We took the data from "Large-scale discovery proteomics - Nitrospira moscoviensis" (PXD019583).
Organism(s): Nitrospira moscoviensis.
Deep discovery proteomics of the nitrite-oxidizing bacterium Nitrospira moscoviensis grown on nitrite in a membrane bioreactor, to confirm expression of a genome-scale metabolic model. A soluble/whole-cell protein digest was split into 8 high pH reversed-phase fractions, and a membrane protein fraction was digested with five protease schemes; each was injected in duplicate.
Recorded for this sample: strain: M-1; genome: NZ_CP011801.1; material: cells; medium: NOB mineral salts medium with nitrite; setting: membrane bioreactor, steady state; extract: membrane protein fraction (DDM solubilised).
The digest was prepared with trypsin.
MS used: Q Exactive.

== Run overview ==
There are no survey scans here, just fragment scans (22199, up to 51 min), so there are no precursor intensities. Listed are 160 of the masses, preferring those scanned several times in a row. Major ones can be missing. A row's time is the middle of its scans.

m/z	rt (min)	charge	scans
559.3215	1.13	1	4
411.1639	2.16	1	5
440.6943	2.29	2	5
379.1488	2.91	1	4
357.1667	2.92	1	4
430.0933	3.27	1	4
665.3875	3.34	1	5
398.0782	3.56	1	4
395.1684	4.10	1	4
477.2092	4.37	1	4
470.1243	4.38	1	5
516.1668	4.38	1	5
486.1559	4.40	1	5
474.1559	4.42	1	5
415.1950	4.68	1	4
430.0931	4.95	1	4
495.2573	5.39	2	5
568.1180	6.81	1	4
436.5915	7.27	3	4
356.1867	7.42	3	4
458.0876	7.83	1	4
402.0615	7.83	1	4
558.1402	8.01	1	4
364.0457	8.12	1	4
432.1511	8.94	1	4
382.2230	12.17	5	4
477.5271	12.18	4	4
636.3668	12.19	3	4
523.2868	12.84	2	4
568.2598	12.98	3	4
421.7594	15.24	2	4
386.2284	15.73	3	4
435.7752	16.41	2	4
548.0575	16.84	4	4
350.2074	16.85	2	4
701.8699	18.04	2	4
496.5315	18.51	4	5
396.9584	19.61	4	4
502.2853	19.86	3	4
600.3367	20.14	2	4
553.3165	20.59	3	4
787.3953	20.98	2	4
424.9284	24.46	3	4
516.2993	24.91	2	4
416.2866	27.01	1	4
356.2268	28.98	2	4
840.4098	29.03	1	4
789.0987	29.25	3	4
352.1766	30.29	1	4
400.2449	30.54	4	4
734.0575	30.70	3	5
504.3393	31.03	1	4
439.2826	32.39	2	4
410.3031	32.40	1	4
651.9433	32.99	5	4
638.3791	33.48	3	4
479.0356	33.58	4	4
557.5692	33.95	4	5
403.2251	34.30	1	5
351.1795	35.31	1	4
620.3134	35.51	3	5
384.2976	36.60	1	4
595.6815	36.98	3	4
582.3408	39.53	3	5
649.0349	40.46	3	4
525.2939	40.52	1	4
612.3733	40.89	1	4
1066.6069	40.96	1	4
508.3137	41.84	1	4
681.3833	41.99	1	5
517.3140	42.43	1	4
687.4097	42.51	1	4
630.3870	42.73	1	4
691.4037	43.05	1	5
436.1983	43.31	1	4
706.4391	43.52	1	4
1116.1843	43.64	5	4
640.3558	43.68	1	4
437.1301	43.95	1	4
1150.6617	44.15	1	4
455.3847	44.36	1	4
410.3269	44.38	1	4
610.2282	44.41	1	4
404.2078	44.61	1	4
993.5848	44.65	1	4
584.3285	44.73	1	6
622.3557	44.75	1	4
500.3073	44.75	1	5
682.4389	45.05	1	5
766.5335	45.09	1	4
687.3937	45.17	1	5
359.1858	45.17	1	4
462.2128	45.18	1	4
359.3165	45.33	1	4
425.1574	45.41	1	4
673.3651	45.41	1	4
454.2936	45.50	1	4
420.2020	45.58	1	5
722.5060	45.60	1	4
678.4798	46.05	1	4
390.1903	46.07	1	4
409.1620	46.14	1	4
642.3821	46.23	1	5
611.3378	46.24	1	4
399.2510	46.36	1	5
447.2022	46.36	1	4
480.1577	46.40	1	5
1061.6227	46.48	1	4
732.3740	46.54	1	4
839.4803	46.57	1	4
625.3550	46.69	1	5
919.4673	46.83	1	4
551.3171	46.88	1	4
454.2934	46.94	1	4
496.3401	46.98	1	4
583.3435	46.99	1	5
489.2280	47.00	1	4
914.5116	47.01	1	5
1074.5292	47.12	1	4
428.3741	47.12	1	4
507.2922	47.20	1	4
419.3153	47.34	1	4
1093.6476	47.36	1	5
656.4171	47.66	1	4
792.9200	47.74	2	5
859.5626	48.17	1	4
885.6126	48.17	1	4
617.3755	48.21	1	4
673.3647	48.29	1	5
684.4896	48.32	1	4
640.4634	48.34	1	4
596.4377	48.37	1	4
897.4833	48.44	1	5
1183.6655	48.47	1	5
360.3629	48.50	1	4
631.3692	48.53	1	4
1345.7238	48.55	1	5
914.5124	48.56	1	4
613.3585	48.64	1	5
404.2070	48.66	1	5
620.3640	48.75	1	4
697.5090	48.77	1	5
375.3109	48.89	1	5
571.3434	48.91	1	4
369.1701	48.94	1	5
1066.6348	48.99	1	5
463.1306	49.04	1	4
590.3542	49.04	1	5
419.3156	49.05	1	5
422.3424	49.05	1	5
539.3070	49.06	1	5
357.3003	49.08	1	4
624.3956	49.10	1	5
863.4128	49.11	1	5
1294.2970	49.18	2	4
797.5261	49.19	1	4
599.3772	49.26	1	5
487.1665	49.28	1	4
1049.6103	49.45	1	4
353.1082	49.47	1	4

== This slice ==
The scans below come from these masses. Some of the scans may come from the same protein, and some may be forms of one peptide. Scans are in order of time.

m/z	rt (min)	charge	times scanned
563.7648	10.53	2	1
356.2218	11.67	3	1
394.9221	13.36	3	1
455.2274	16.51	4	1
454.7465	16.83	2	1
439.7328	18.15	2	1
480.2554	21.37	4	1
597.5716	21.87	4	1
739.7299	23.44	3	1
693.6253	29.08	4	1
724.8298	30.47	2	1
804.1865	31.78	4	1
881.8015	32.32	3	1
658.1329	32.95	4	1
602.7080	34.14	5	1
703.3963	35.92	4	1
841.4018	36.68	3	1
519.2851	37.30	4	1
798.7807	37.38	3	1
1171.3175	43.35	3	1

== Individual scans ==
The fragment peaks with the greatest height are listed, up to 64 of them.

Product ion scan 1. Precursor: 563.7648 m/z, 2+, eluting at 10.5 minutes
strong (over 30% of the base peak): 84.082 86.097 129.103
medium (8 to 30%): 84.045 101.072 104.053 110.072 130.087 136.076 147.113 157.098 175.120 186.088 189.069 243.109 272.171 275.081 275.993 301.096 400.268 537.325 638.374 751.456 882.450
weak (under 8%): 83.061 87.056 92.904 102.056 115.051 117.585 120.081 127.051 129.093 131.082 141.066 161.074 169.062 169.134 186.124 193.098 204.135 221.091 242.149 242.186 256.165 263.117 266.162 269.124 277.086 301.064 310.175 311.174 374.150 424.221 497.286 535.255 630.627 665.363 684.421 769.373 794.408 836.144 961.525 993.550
Matched peaks: 147.11 -> y1 +K; 310.18 -> y2 +Y; 424.22 -> y3 +N; 665.36 -> y5 +IQ; 794.41 -> y6 +E; 186.09 -> b2 +AN; 129.10 -> y1-18; 130.09 -> y1-17; 535.26 -> y4-17; 169.06 -> b2-17; 269.12 -> b3-64; 84.05 -> imm(E-18); 84.08 -> imm(K-17); 86.10 -> imm(L/I); 87.06 -> imm(N); 101.07 -> imm(Q); 102.06 -> imm(E); 104.05 -> imm(M); 136.08 -> imm(Y)
Rank 1: ANM[+15.9949]EIQNYK
Confidence: 0.99
Protein: Uncharacterized protein (NITMOv2_1002, A0A0K2G9A6)

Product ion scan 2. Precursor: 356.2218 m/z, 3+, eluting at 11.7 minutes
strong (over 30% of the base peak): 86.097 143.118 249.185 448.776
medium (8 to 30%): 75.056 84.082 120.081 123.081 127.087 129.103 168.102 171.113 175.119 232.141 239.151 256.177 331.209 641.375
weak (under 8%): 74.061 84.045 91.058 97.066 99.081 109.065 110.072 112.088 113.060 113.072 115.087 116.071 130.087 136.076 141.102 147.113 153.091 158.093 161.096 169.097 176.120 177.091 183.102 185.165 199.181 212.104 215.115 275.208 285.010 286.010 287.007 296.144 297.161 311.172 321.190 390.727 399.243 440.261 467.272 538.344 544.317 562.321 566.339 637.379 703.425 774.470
Matched peaks: 175.12 -> y1 +R; 232.14 -> y2 +G; 331.21 -> y3 +V; 544.32 -> y5 +NV; 641.38 -> y6 +P; 321.19 -> y6^2; 399.24 -> y7^2 +R; 448.78 -> y8^2 +V; 171.11 -> b2 +GI; 637.38 -> b6; 158.09 -> y1-17; 215.12 -> y2-17; 390.73 -> y7-17^2; 440.26 -> y8-17^2; 143.12 -> a2; 212.10 -> internal-PN; 256.18 -> internal-VR; 311.17 -> internal-PNV; 467.27 -> internal-VRPN; 86.10 -> imm(L/I); 112.09 -> imm(R-17)
Rank 1: GIVRPNVVGR
Confidence: 0.99
Protein: Putative Surface antigen D15 (NITMOv2_0725, A0A0K2G862)

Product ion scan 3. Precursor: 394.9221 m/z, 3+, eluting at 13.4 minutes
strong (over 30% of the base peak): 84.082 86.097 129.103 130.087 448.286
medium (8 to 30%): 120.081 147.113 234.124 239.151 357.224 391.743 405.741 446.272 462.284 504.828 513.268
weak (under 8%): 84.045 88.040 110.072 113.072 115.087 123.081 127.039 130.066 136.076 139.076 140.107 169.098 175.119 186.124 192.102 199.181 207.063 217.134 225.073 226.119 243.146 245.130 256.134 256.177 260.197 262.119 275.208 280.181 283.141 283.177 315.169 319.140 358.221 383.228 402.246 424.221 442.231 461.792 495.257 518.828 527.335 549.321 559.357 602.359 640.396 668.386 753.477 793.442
Matched peaks: 147.11 -> y1 +K; 260.20 -> y2 +I; 256.18 -> b2 +VR; 405.74 -> b7^2; 462.28 -> b8^2 +L; 518.83 -> b9^2 +I; 129.10 -> y1-18; 130.09 -> y1-17; 239.15 -> b2-17; 549.32 -> b5-17; 793.44 -> b7-17; 668.39 -> internal-PGRPFL; 84.08 -> imm(K-17); 86.10 -> imm(L/I); 120.08 -> imm(F)
Rank 1: VRPGRPFLIK
Confidence: 0.90
Protein: EfeO-type cupredoxin-like domain-containing protein (NITMOv2_4492, A0A0K2GIV1)

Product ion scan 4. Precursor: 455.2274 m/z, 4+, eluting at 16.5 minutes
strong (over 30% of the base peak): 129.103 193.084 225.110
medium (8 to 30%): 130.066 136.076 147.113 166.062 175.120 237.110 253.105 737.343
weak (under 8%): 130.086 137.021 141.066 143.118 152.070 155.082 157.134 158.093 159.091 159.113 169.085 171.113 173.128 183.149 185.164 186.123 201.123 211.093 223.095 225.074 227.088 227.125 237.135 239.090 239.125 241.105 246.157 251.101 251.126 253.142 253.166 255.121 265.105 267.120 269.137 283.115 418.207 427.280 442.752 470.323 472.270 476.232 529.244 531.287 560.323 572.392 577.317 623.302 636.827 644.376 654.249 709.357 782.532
Matched peaks: nothing assigned
Rank 1: not identified

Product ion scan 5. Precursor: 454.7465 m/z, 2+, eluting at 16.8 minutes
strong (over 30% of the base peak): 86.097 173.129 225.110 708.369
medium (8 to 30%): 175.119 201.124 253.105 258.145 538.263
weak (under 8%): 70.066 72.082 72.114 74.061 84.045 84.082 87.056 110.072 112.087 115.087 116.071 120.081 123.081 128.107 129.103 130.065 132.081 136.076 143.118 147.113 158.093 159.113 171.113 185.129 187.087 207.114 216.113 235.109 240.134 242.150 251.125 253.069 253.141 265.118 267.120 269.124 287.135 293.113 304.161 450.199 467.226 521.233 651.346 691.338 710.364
Matched peaks: 175.12 -> y1 +R; 304.16 -> y2 +E; 467.23 -> y3 +Y; 538.26 -> y4 +A; 651.35 -> y5 +L; 708.37 -> y6 +G; 201.12 -> b2 +SL; 258.15 -> b3 +G; 158.09 -> y1-17; 287.14 -> y2-17; 450.20 -> y3-17; 521.23 -> y4-17; 691.34 -> y6-17; 240.13 -> b3-18; 173.13 -> a2; 143.12 -> internal-LG-28; 171.11 -> internal-LG; 185.13 -> internal-LA; 207.11 -> internal-AY-28; 235.11 -> internal-AY; 242.15 -> internal-GLA; 265.12 -> internal-YE-28; 293.11 -> internal-YE; 84.05 -> imm(E-18); 86.10 -> imm(L/I); 112.09 -> imm(R-17); 136.08 -> imm(Y)
Rank 1: SLGLAYER
Confidence: 0.99
Protein: Uncharacterized protein (NITMOv2_1002, A0A0K2G9A6)

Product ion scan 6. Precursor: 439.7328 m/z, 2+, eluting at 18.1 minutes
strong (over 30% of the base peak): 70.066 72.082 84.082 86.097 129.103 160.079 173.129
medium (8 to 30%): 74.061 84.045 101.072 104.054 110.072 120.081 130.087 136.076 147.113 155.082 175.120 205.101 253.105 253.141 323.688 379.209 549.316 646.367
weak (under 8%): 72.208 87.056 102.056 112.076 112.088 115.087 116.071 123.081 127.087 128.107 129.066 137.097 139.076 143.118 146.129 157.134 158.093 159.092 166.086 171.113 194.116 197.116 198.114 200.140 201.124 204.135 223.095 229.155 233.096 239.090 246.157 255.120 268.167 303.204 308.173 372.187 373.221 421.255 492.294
Matched peaks: 175.12 -> y1 +R; 379.21 -> y3 +GF; 492.29 -> y4 +I; 549.32 -> y5 +G; 646.37 -> y6 +P; 323.69 -> y6^2; 233.10 -> b2 +MT; 158.09 -> y1-17; 205.10 -> a2; 127.09 -> internal-PG-28; 143.12 -> internal-GI-28; 155.08 -> internal-PG; 171.11 -> internal-GI; 268.17 -> internal-PGI; 70.07 -> imm(P); 74.06 -> imm(T); 86.10 -> imm(L/I); 104.05 -> imm(M); 112.09 -> imm(R-17); 120.08 -> imm(F)
Rank 1: MTPGIGFR
Confidence: 0.99
Protein: Putative Surface antigen D15 (NITMOv2_0725, A0A0K2G862)

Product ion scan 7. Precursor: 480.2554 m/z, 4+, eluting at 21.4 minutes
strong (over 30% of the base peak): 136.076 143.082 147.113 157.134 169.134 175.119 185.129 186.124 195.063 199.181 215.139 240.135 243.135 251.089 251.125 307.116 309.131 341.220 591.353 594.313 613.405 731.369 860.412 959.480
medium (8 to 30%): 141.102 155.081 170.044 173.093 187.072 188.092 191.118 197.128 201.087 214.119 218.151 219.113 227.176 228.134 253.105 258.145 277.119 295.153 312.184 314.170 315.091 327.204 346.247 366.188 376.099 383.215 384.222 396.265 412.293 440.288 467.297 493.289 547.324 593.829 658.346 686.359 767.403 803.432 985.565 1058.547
Matched peaks: 175.12 -> y1 +R; 383.22 -> y3 +AH; 594.31 -> y5 +NP; 731.37 -> y6 +H; 366.19 -> y6^2; 860.41 -> y7 +E; 959.48 -> y8 +V; 1058.55 -> y9 +V; 593.83 -> y10^2 +K; 658.35 -> y11^2 +E; 767.40 -> y13^2 +AF; 143.08 -> b2 +AA; 295.15 -> y2-17; 314.17 -> internal-AIE
Rank 1: AAIEAFEKVVEHNPAHR
Confidence: 0.99
Protein: Uncharacterized protein (NITMOv2_1002, A0A0K2G9A6)
Another precursor seems to contribute: LINVLGEPVDEKGPIKAK/4 at m/z 480.79, with 147.11 -> y1; 218.15 -> y2; 227.18 -> b2; 341.22 -> b3; 346.25 -> y3; 440.29 -> b4; 613.41 -> y6; 985.57 -> y9

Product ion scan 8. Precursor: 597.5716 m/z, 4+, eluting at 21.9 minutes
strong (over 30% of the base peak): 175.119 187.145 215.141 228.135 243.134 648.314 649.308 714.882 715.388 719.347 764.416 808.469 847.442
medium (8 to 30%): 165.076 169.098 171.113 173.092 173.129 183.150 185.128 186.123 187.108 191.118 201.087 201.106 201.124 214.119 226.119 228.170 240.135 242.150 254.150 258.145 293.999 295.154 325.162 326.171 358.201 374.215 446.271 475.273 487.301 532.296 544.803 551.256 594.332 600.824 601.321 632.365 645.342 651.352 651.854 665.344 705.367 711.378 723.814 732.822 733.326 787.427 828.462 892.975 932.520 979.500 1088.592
Against scan 7, this peptide measures about 469.26 Da heavier. Shared peaks include scan 7's y1. Moved by the same mass, divided by the ion's charge: that scan's y6^2 to 600.82 (y10^2 here), y10^2 to 828.46 (y14^2 here), y11^2 to 892.98 (y15^2 here).
Matched peaks: 175.12 -> y1 +R; 475.27 -> y8^2; 532.30 -> y9^2 +N; 600.82 -> y10^2 +H; 665.34 -> y11^2 +E; 714.88 -> y12^2 +V; 764.42 -> y13^2 +V; 828.46 -> y14^2 +K; 892.98 -> y15^2 +E; 711.38 -> y18^3 +EAF; 932.52 -> y8-17; 228.17 -> a3; 601.32 -> y10^2 iso1
Rank 1: AAIEAFEKVVEHNPAHREALR
Confidence: 0.99
Protein: Uncharacterized protein (NITMOv2_1002, A0A0K2G9A6)

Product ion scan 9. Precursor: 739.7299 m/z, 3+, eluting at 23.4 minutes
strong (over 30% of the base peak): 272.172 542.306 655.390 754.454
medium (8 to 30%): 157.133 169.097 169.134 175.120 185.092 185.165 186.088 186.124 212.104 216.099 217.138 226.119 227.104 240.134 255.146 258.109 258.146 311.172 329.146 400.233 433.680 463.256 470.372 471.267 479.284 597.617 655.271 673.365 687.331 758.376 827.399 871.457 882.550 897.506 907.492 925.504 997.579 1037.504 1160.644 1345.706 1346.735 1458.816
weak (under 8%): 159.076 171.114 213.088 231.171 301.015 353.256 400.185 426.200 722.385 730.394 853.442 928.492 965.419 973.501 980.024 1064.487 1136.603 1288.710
Matched peaks: 175.12 -> y1 +R; 272.17 -> y2 +P; 400.23 -> y3 +Q; 471.27 -> y4 +A; 542.31 -> y5 +A; 655.39 -> y6 +L; 754.45 -> y7 +V; 882.55 -> y8 +K; 997.58 -> y9 +D; 1160.64 -> y10 +Y; 1288.71 -> y11 +Q; 1345.71 -> y12 +G; 673.37 -> y12^2; 1458.82 -> y13 +I; 980.02 -> y18^2; 258.15 -> b2 +KE; 687.33 -> b6; 758.38 -> b7 +A; 871.46 -> b8 +I; 255.15 -> y2-17; 240.13 -> b2-18; 853.44 -> b8-18; 171.11 -> internal-IG; 186.09 -> internal-GQ; 226.12 -> internal-QP; 258.11 -> internal-QE; 329.15 -> internal-AQE; 400.19 -> internal-AQEA
Rank 1: KETAQEAIGQYDKVLAAQPR selected as M+1
Confidence: 0.99
Protein: Uncharacterized protein (NITMOv2_1002, A0A0K2G9A6)

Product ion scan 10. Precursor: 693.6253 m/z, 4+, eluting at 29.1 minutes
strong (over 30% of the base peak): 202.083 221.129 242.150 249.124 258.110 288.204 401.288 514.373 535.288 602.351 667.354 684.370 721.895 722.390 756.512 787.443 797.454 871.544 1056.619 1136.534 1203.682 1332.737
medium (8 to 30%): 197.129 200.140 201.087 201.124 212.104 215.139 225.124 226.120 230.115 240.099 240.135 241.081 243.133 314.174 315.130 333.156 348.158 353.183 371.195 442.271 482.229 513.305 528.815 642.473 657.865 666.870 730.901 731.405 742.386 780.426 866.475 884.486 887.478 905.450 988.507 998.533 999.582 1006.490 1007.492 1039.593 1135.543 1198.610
Matched peaks: 288.20 -> y2 +IR; 401.29 -> y3 +L; 514.37 -> y4 +L; 642.47 -> y5 +K; 756.51 -> y6 +N; 871.54 -> y7 +D; 1056.62 -> y9 +GQ; 528.82 -> y9^2; 1203.68 -> y10 +F; 602.35 -> y10^2; 1332.74 -> y11 +E; 666.87 -> y11^2; 730.90 -> y12^2 +Q; 787.44 -> y13^2 +L; 887.48 -> y15^2 +AE; 200.14 -> b2 +KA; 442.27 -> b4 +LE; 513.31 -> b5 +A; 314.17 -> b6^2 +N; 684.37 -> b7 +G; 797.45 -> b8 +L; 884.49 -> b9 +S; 998.53 -> b10 +N; 535.29 -> b11^2 +A; 1198.61 -> b12 +E; 1039.59 -> y9-17; 657.87 -> y11-18^2; 721.90 -> y12-18^2; 722.39 -> y12-17^2; 780.43 -> b8-17; 866.48 -> b9-18; 201.09 -> internal-EA; 201.12 -> internal-LS; 202.08 -> internal-SN; 215.14 -> internal-LE-28; 225.12 -> internal-LE-18; 230.12 -> internal-QE-28; 240.10 -> internal-QE-18; 242.15 -> internal-LQ; 243.13 -> internal-LE; 258.11 -> internal-QE; 315.13 -> internal-EAN; 333.16 -> internal-FGQ; 353.18 -> internal-ELQ-18; 371.20 -> internal-ELQ; 731.41 -> y12^2 iso1
Rank 1: KALEANGLSNAELQEFGQDNKLLIR
Confidence: 0.99
Protein: Protein-export membrane protein SecF (secF, A0A0K2GGR1)

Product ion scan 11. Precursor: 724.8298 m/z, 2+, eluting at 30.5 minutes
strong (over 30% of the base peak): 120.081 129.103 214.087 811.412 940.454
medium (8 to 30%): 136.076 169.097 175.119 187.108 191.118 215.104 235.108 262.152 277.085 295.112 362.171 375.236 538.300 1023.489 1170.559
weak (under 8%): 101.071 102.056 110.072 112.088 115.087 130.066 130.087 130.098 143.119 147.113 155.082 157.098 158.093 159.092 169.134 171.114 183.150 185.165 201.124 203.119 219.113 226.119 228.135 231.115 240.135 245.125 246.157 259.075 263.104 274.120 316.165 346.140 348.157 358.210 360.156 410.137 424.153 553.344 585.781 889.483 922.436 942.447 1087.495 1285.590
Matched peaks: 175.12 -> y1 +R; 262.15 -> y2 +S; 375.24 -> y3 +L; 538.30 -> y4 +Y; 811.41 -> y6 +SW; 940.45 -> y7 +E; 1087.50 -> y8 +M[+15.9949]; 215.10 -> b2 +VD; 362.17 -> b3 +F; 158.09 -> y1-17; 245.13 -> y2-17; 358.21 -> y3-17; 922.44 -> y7-18; 1023.49 -> y8-64; 1170.56 -> y9-64; 1285.59 -> y10-64; 187.11 -> a2; 201.12 -> internal-LS; 235.11 -> internal-DF-28; 259.08 -> internal-M[+15.9949]E-18; 263.10 -> internal-DF; 274.12 -> internal-SW; 277.09 -> internal-M[+15.9949]E; 295.11 -> internal-FM[+15.9949]; 410.14 -> internal-DFM[+15.9949]; 424.15 -> internal-FM[+15.9949]E; 102.06 -> imm(E); 112.09 -> imm(R-17); 120.08 -> imm(F); 136.08 -> imm(Y); 159.09 -> imm(W)
Rank 1: VDFM[+15.9949]ESWYLSR
Confidence: 0.99
Protein: Uncharacterized protein (NITMOv2_1002, A0A0K2G9A6)

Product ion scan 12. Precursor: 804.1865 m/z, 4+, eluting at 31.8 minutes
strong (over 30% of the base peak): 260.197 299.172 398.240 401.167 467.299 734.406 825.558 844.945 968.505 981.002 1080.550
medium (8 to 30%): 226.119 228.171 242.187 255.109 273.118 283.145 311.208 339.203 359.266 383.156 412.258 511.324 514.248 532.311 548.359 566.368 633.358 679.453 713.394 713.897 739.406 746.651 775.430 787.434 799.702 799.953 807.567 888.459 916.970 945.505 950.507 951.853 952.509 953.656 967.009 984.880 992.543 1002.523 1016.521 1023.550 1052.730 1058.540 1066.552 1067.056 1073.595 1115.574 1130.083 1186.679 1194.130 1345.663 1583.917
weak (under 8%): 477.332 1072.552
Matched peaks: 260.20 -> y2 +LK; 532.31 -> y5 +GNT; 633.36 -> y6 +T; 734.41 -> y7 +T; 968.51 -> y9 +YA; 1115.57 -> y10 +F; 299.17 -> b3 +AQV; 398.24 -> b4 +V; 511.32 -> b5 +L; 1583.92 -> b15; 992.54 -> b19^2; 242.19 -> y2-18; 787.43 -> y8-18; 311.21 -> b6-18^2; 255.11 -> internal-TGN-18; 273.12 -> internal-TGN; 401.17 -> internal-PTSD; 514.25 -> internal-PTSDL
Rank 1: AQVVLKPGESKYIGIPTSDLFYATTGNTLK selected as M+2
Confidence: 0.90
Protein: EfeO-type cupredoxin-like domain-containing protein (NITMOv2_4492, A0A0K2GIV1)

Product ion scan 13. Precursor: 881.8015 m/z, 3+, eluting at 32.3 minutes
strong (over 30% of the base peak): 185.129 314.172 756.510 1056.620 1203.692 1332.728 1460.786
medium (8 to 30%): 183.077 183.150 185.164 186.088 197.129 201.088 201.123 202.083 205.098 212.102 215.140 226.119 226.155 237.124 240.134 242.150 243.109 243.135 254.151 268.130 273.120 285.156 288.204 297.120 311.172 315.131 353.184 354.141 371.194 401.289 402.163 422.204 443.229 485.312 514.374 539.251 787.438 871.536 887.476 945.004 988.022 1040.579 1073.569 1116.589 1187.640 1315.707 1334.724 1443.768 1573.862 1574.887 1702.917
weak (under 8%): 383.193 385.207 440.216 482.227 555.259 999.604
Relative to scan 10, this peptide measures about 128.09 Da lighter. The peaks in common include scan 10's y4, y6, y7, y9, y10, y11, y13^2 and y15^2. Shifted by that mass: scan 10's b5 to 385.21 (b4 here).
Matched peaks: 288.20 -> y2 +IR; 401.29 -> y3 +L; 514.37 -> y4 +L; 756.51 -> y6 +NK; 871.54 -> y7 +D; 999.60 -> y8 +Q; 1056.62 -> y9 +G; 1203.69 -> y10 +F; 1332.73 -> y11 +E; 1460.79 -> y12 +Q; 1573.86 -> y13 +L; 787.44 -> y13^2; 1702.92 -> y14 +E; 887.48 -> y15^2 +A; 988.02 -> y17^2 +SN; 185.13 -> b2 +AL; 314.17 -> b3 +E; 385.21 -> b4 +A; 1315.71 -> y11-17; 1443.77 -> y12-17; 482.23 -> b5-17; 539.25 -> b6-17; 183.08 -> internal-EA-18; 186.09 -> internal-AN; 201.09 -> internal-EA; 201.12 -> internal-LS; 202.08 -> internal-SN; 205.10 -> internal-FG; 215.14 -> internal-LE-28; 242.15 -> internal-LQ; 243.11 -> internal-ANG; 243.14 -> internal-LE; 273.12 -> internal-SNA; 285.16 -> internal-NGL; 297.12 -> internal-EAN-18; 315.13 -> internal-EAN; 353.18 -> internal-ELQ-18; 371.19 -> internal-ELQ; 402.16 -> internal-SNAE
Rank 1: ALEANGLSNAELQEFGQDNKLLIR
Confidence: 0.99
Protein: Protein-export membrane protein SecF (secF, A0A0K2GGR1)

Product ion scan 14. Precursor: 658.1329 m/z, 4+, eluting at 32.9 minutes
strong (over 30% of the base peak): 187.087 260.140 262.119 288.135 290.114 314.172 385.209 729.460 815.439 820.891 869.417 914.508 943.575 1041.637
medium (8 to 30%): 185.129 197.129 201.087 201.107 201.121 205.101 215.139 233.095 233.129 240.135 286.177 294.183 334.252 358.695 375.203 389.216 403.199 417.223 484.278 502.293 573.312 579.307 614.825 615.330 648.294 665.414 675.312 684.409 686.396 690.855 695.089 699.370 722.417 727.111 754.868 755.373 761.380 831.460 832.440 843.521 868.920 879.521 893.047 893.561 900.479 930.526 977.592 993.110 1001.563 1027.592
Matched peaks: 729.46 -> y12^2; 843.52 -> y14^2 +ID; 893.05 -> y15^2 +V; 943.58 -> y16^2 +T; 993.11 -> y17^2 +V; 1041.64 -> y18^2 +P; 727.11 -> y19^3 +P; 288.14 -> b2 +TW; 260.14 -> a2; 294.18 -> internal-PPV
Rank 1: TWYPPVTVIDFKVRPGRPFLIK
Confidence: 0.90
Protein: EfeO-type cupredoxin-like domain-containing protein (NITMOv2_4492, A0A0K2GIV1)

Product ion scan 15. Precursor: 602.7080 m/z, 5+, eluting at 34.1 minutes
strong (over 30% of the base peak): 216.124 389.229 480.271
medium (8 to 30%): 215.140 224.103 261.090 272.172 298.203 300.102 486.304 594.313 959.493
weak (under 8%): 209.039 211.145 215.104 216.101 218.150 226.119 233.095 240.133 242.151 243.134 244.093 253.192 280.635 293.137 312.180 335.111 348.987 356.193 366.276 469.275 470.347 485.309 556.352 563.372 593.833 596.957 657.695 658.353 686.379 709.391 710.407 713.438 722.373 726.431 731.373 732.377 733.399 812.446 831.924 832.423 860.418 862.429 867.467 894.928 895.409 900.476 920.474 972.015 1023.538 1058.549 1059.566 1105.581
Against scan 7, the neutral mass is about 1091.51 Da heavier. Shared peaks include scan 7's y5, y6, y7, y8, y9, y10^2 and y11^2.
Matched peaks: 312.18 -> y2 +HR; 480.27 -> y4 +PA; 594.31 -> y5 +N; 731.37 -> y6 +H; 860.42 -> y7 +E; 959.49 -> y8 +V; 1058.55 -> y9 +V; 593.83 -> y10^2 +K; 658.35 -> y11^2 +E; 831.92 -> y14^2 +EAF; 300.10 -> b3-17; 356.19 -> internal-IQN; 832.42 -> y14^2 iso1
Rank 1: ANMEIQNYKAAIEAFEKVVEHNPAHR
Confidence: 0.90
Protein: Uncharacterized protein (NITMOv2_1002, A0A0K2G9A6)

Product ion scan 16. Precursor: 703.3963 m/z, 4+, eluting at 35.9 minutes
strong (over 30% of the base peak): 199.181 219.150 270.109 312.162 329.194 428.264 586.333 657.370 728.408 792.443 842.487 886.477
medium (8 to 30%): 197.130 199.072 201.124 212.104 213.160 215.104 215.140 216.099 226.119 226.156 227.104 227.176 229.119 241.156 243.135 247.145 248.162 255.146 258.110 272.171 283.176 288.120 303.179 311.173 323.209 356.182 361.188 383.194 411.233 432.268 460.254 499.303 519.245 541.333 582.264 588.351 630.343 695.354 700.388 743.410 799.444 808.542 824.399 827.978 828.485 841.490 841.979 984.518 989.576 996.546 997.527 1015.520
Matched peaks: 272.17 -> y2 +PR; 329.19 -> y3 +G; 428.26 -> y4 +V; 499.30 -> y5 +A; 586.33 -> y6 +S; 657.37 -> y7 +A; 728.41 -> y8 +A; 799.44 -> y9 +A; 886.48 -> y10 +S; 1015.52 -> y11 +E; 247.15 -> b2 +VF; 361.19 -> b4 +GG; 460.25 -> b5 +V; 588.35 -> b6 +K; 841.49 -> b9 +PGV; 700.39 -> b14^2; 792.44 -> b16^2 +LA; 841.98 -> b17^2 +V; 255.15 -> y2-17; 411.23 -> y4-17; 219.15 -> a2; 201.12 -> internal-VT; 213.16 -> internal-VL; 215.14 -> internal-LE-28; 226.16 -> internal-KP; 243.14 -> internal-LE; 270.11 -> internal-ESA-18; 283.18 -> internal-KPG; 288.12 -> internal-ESA; 842.49 -> b17^2 iso1
Rank 1: VFGGVKPGVTKEEALAVLESAAASAVGPR
Confidence: 0.99
Protein: Multidrug efflux system protein (NITMOv2_0022, A0A0K2G680)

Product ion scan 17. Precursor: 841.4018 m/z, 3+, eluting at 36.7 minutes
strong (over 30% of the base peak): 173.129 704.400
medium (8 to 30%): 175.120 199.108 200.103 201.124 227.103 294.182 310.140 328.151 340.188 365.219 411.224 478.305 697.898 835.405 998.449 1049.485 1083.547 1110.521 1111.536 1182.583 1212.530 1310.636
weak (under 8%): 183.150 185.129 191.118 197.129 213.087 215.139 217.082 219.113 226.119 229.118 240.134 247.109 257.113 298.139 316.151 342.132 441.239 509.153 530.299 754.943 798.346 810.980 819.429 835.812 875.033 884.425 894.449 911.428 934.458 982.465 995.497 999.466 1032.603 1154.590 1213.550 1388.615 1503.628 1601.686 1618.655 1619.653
Matched peaks: 294.18 -> y2 +FK; 365.22 -> y3 +A; 478.31 -> y4 +I; 704.40 -> y6 +PE; 819.43 -> y7 +D; 934.46 -> y8 +D; 1049.49 -> y9 +D; 201.12 -> b2 +SI; 316.15 -> b3 +D; 835.41 -> b7; 998.45 -> b8 +Y; 1111.54 -> b9 +L; 1182.58 -> b10 +A; 1310.64 -> b11 +Q; 298.14 -> b3-18; 173.13 -> a2; 1083.55 -> a9; 1154.59 -> a10; 185.13 -> internal-LA; 191.12 -> internal-AF-28; 199.11 -> internal-PE-28; 200.10 -> internal-AQ; 213.09 -> internal-DP; 217.08 -> internal-DT; 219.11 -> internal-AF; 227.10 -> internal-PE; 229.12 -> internal-ID; 340.19 -> internal-PEI; 342.13 -> internal-DPE; 411.22 -> internal-PEIA; 509.15 -> internal-YDDD
Rank 1: SIDTFDRYLAQYDDDPEIAFK
Confidence: 0.99
Protein: Uncharacterized protein (NITMOv2_1002, A0A0K2G9A6)

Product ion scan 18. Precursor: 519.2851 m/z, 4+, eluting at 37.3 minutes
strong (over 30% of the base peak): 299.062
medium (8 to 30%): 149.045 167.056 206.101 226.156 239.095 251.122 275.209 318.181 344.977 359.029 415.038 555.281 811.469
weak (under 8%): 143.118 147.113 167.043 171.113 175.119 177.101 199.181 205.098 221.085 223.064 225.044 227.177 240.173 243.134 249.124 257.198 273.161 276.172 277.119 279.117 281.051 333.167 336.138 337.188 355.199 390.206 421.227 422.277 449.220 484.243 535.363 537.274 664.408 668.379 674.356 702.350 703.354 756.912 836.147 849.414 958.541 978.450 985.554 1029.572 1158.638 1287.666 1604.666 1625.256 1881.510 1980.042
Matched peaks: 147.11 -> y1 +K; 275.21 -> y2 +K; 422.28 -> y3 +F; 535.36 -> y4 +L; 664.41 -> y5 +E; 811.47 -> y6 +F; 958.54 -> y7 +F; 1029.57 -> y8 +A; 1158.64 -> y9 +E; 1287.67 -> y10 +E; 756.91 -> y12^2 +PK; 279.12 -> b2 +MF; 336.14 -> b3 +G; 449.22 -> b4 +L; 257.20 -> y2-18; 251.12 -> a2; 421.23 -> a4; 318.18 -> internal-FGL; 337.19 -> internal-PKE-18; 355.20 -> internal-PKE; 390.21 -> internal-FEL; 484.24 -> internal-PKEE; 537.27 -> internal-FFEL; 555.28 -> internal-PKEEA; 702.35 -> internal-PKEEAF
Rank 1: MFGLIPKEEAFFELFKK
Confidence: 0.99
Protein: Phosphate transport regulator (NITMOv2_0712, A0A0K2G864)

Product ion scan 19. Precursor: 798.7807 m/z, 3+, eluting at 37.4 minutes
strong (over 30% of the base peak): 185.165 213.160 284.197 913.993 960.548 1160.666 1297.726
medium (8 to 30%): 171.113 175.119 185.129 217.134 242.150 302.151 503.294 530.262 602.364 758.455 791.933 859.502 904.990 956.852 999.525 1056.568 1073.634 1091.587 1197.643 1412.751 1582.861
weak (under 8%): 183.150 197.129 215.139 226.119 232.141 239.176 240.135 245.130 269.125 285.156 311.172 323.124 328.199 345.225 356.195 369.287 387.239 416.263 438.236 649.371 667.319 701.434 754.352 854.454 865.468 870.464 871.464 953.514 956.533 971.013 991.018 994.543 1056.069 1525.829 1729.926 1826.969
Matched peaks: 175.12 -> y1 +R; 232.14 -> y2 +G; 345.23 -> y3 +L; 416.26 -> y4 +A; 503.29 -> y5 +S; 602.36 -> y6 +V; 701.43 -> y7 +V; 758.46 -> y8 +G; 859.50 -> y9 +T; 960.55 -> y10 +T; 1073.63 -> y11 +L; 1160.67 -> y12 +S; 1297.73 -> y13 +H; 649.37 -> y13^2; 1412.75 -> y14 +D; 1525.83 -> y15 +L; 1582.86 -> y16 +G; 791.93 -> y16^2; 1729.93 -> y17 +F; 865.47 -> y17^2; 1826.97 -> y18 +P; 913.99 -> y18^2; 971.01 -> y19^2 +N; 999.53 -> y20^2 +G; 1056.07 -> y21^2 +I; 1091.59 -> y22^2 +A; 213.16 -> b2 +VL; 284.20 -> b3 +A; 328.20 -> y3-17; 904.99 -> y18-18^2; 991.02 -> y20-17^2; 185.17 -> a2; 171.11 -> internal-IG; 185.13 -> internal-LA; 197.13 -> internal-LT-18; 215.14 -> internal-LT; 217.13 -> internal-PF-28; 242.15 -> internal-AIG; 245.13 -> internal-PF; 269.13 -> internal-GNP; 285.16 -> internal-IGN; 302.15 -> internal-PFG; 356.20 -> internal-AIGN; 530.26 -> internal-PFGLD; 667.32 -> internal-PFGLDH; 1056.57 -> y21^2 iso1
Rank 1: VLAIGNPFGLDHSLTTGVVSALGR
Confidence: 0.99
Protein: Peptidase S1C, HtrA family (NITMOv2_0799, A0A0K2G8P6)

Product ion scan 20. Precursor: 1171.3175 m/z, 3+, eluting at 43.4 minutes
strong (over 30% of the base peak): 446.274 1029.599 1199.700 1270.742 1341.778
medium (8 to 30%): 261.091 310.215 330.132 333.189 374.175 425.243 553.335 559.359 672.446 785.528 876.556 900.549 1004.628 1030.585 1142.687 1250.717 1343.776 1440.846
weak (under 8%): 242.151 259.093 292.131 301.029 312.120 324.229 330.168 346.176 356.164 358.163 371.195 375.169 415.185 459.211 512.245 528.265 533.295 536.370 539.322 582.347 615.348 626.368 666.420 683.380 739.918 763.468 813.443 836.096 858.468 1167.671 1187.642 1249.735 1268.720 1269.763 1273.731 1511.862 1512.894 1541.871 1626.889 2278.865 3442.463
Matched peaks: nothing assigned
Rank 1: no confident match

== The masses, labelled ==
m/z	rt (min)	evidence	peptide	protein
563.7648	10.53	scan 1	ANM[+15.9949]EIQNYK	Uncharacterized protein (A0A0K2G9A6)
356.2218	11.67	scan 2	GIVRPNVVGR	Putative Surface antigen D15 (A0A0K2G862)
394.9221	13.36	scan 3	VRPGRPFLIK	EfeO-type cupredoxin-like domain-containing protein (A0A0K2GIV1)
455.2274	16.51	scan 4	unlabelled	-
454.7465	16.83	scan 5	SLGLAYER	Uncharacterized protein (A0A0K2G9A6)
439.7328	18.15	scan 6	MTPGIGFR	Putative Surface antigen D15 (A0A0K2G862)
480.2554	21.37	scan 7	AAIEAFEKVVEHNPAHR	Uncharacterized protein (A0A0K2G9A6)
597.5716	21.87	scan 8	AAIEAFEKVVEHNPAHREALR	Uncharacterized protein (A0A0K2G9A6)
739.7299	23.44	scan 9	KETAQEAIGQYDKVLAAQPR selected as M+1	Uncharacterized protein (A0A0K2G9A6)
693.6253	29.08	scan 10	KALEANGLSNAELQEFGQDNKLLIR	secF
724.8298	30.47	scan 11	VDFM[+15.9949]ESWYLSR	Uncharacterized protein (A0A0K2G9A6)
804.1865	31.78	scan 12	AQVVLKPGESKYIGIPTSDLFYATTGNTLK selected as M+2	EfeO-type cupredoxin-like domain-containing protein (A0A0K2GIV1)
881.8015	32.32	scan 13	ALEANGLSNAELQEFGQDNKLLIR	secF
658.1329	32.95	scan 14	TWYPPVTVIDFKVRPGRPFLIK	EfeO-type cupredoxin-like domain-containing protein (A0A0K2GIV1)
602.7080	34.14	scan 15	ANMEIQNYKAAIEAFEKVVEHNPAHR	Uncharacterized protein (A0A0K2G9A6)
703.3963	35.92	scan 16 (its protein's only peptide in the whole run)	VFGGVKPGVTKEEALAVLESAAASAVGPR	Multidrug efflux system protein (A0A0K2G680) (rests on one peptide)
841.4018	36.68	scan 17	SIDTFDRYLAQYDDDPEIAFK	Uncharacterized protein (A0A0K2G9A6)
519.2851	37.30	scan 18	MFGLIPKEEAFFELFKK	Phosphate transport regulator (A0A0K2G864)
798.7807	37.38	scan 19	VLAIGNPFGLDHSLTTGVVSALGR	Peptidase S1C, HtrA family (A0A0K2G8P6)
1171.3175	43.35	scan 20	unlabelled	-

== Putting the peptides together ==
- Scans 1, 5, 7, 8, 9, 11, 15 and 17: 8 peptides of Uncharacterized protein (NITMOv2_1002, A0A0K2G9A6). These scans cover residues 24-34, 37-74, 81-101 and 146-165 of its 526 residues.
- Scans 2 and 6: 2 peptides of Putative Surface antigen D15 (NITMOv2_0725, A0A0K2G862). These scans cover residues 363-380 of its 400 residues.
- Scans 3, 12 and 14: 3 peptides of EfeO-type cupredoxin-like domain-containing protein (NITMOv2_4492, A0A0K2GIV1). These scans cover residues 64-85 and 112-141 of its 159 residues.
- Scans 10 and 13: 2 peptides of Protein-export membrane protein SecF (secF, A0A0K2GGR1). These scans cover residues 69-93 of its 305 residues.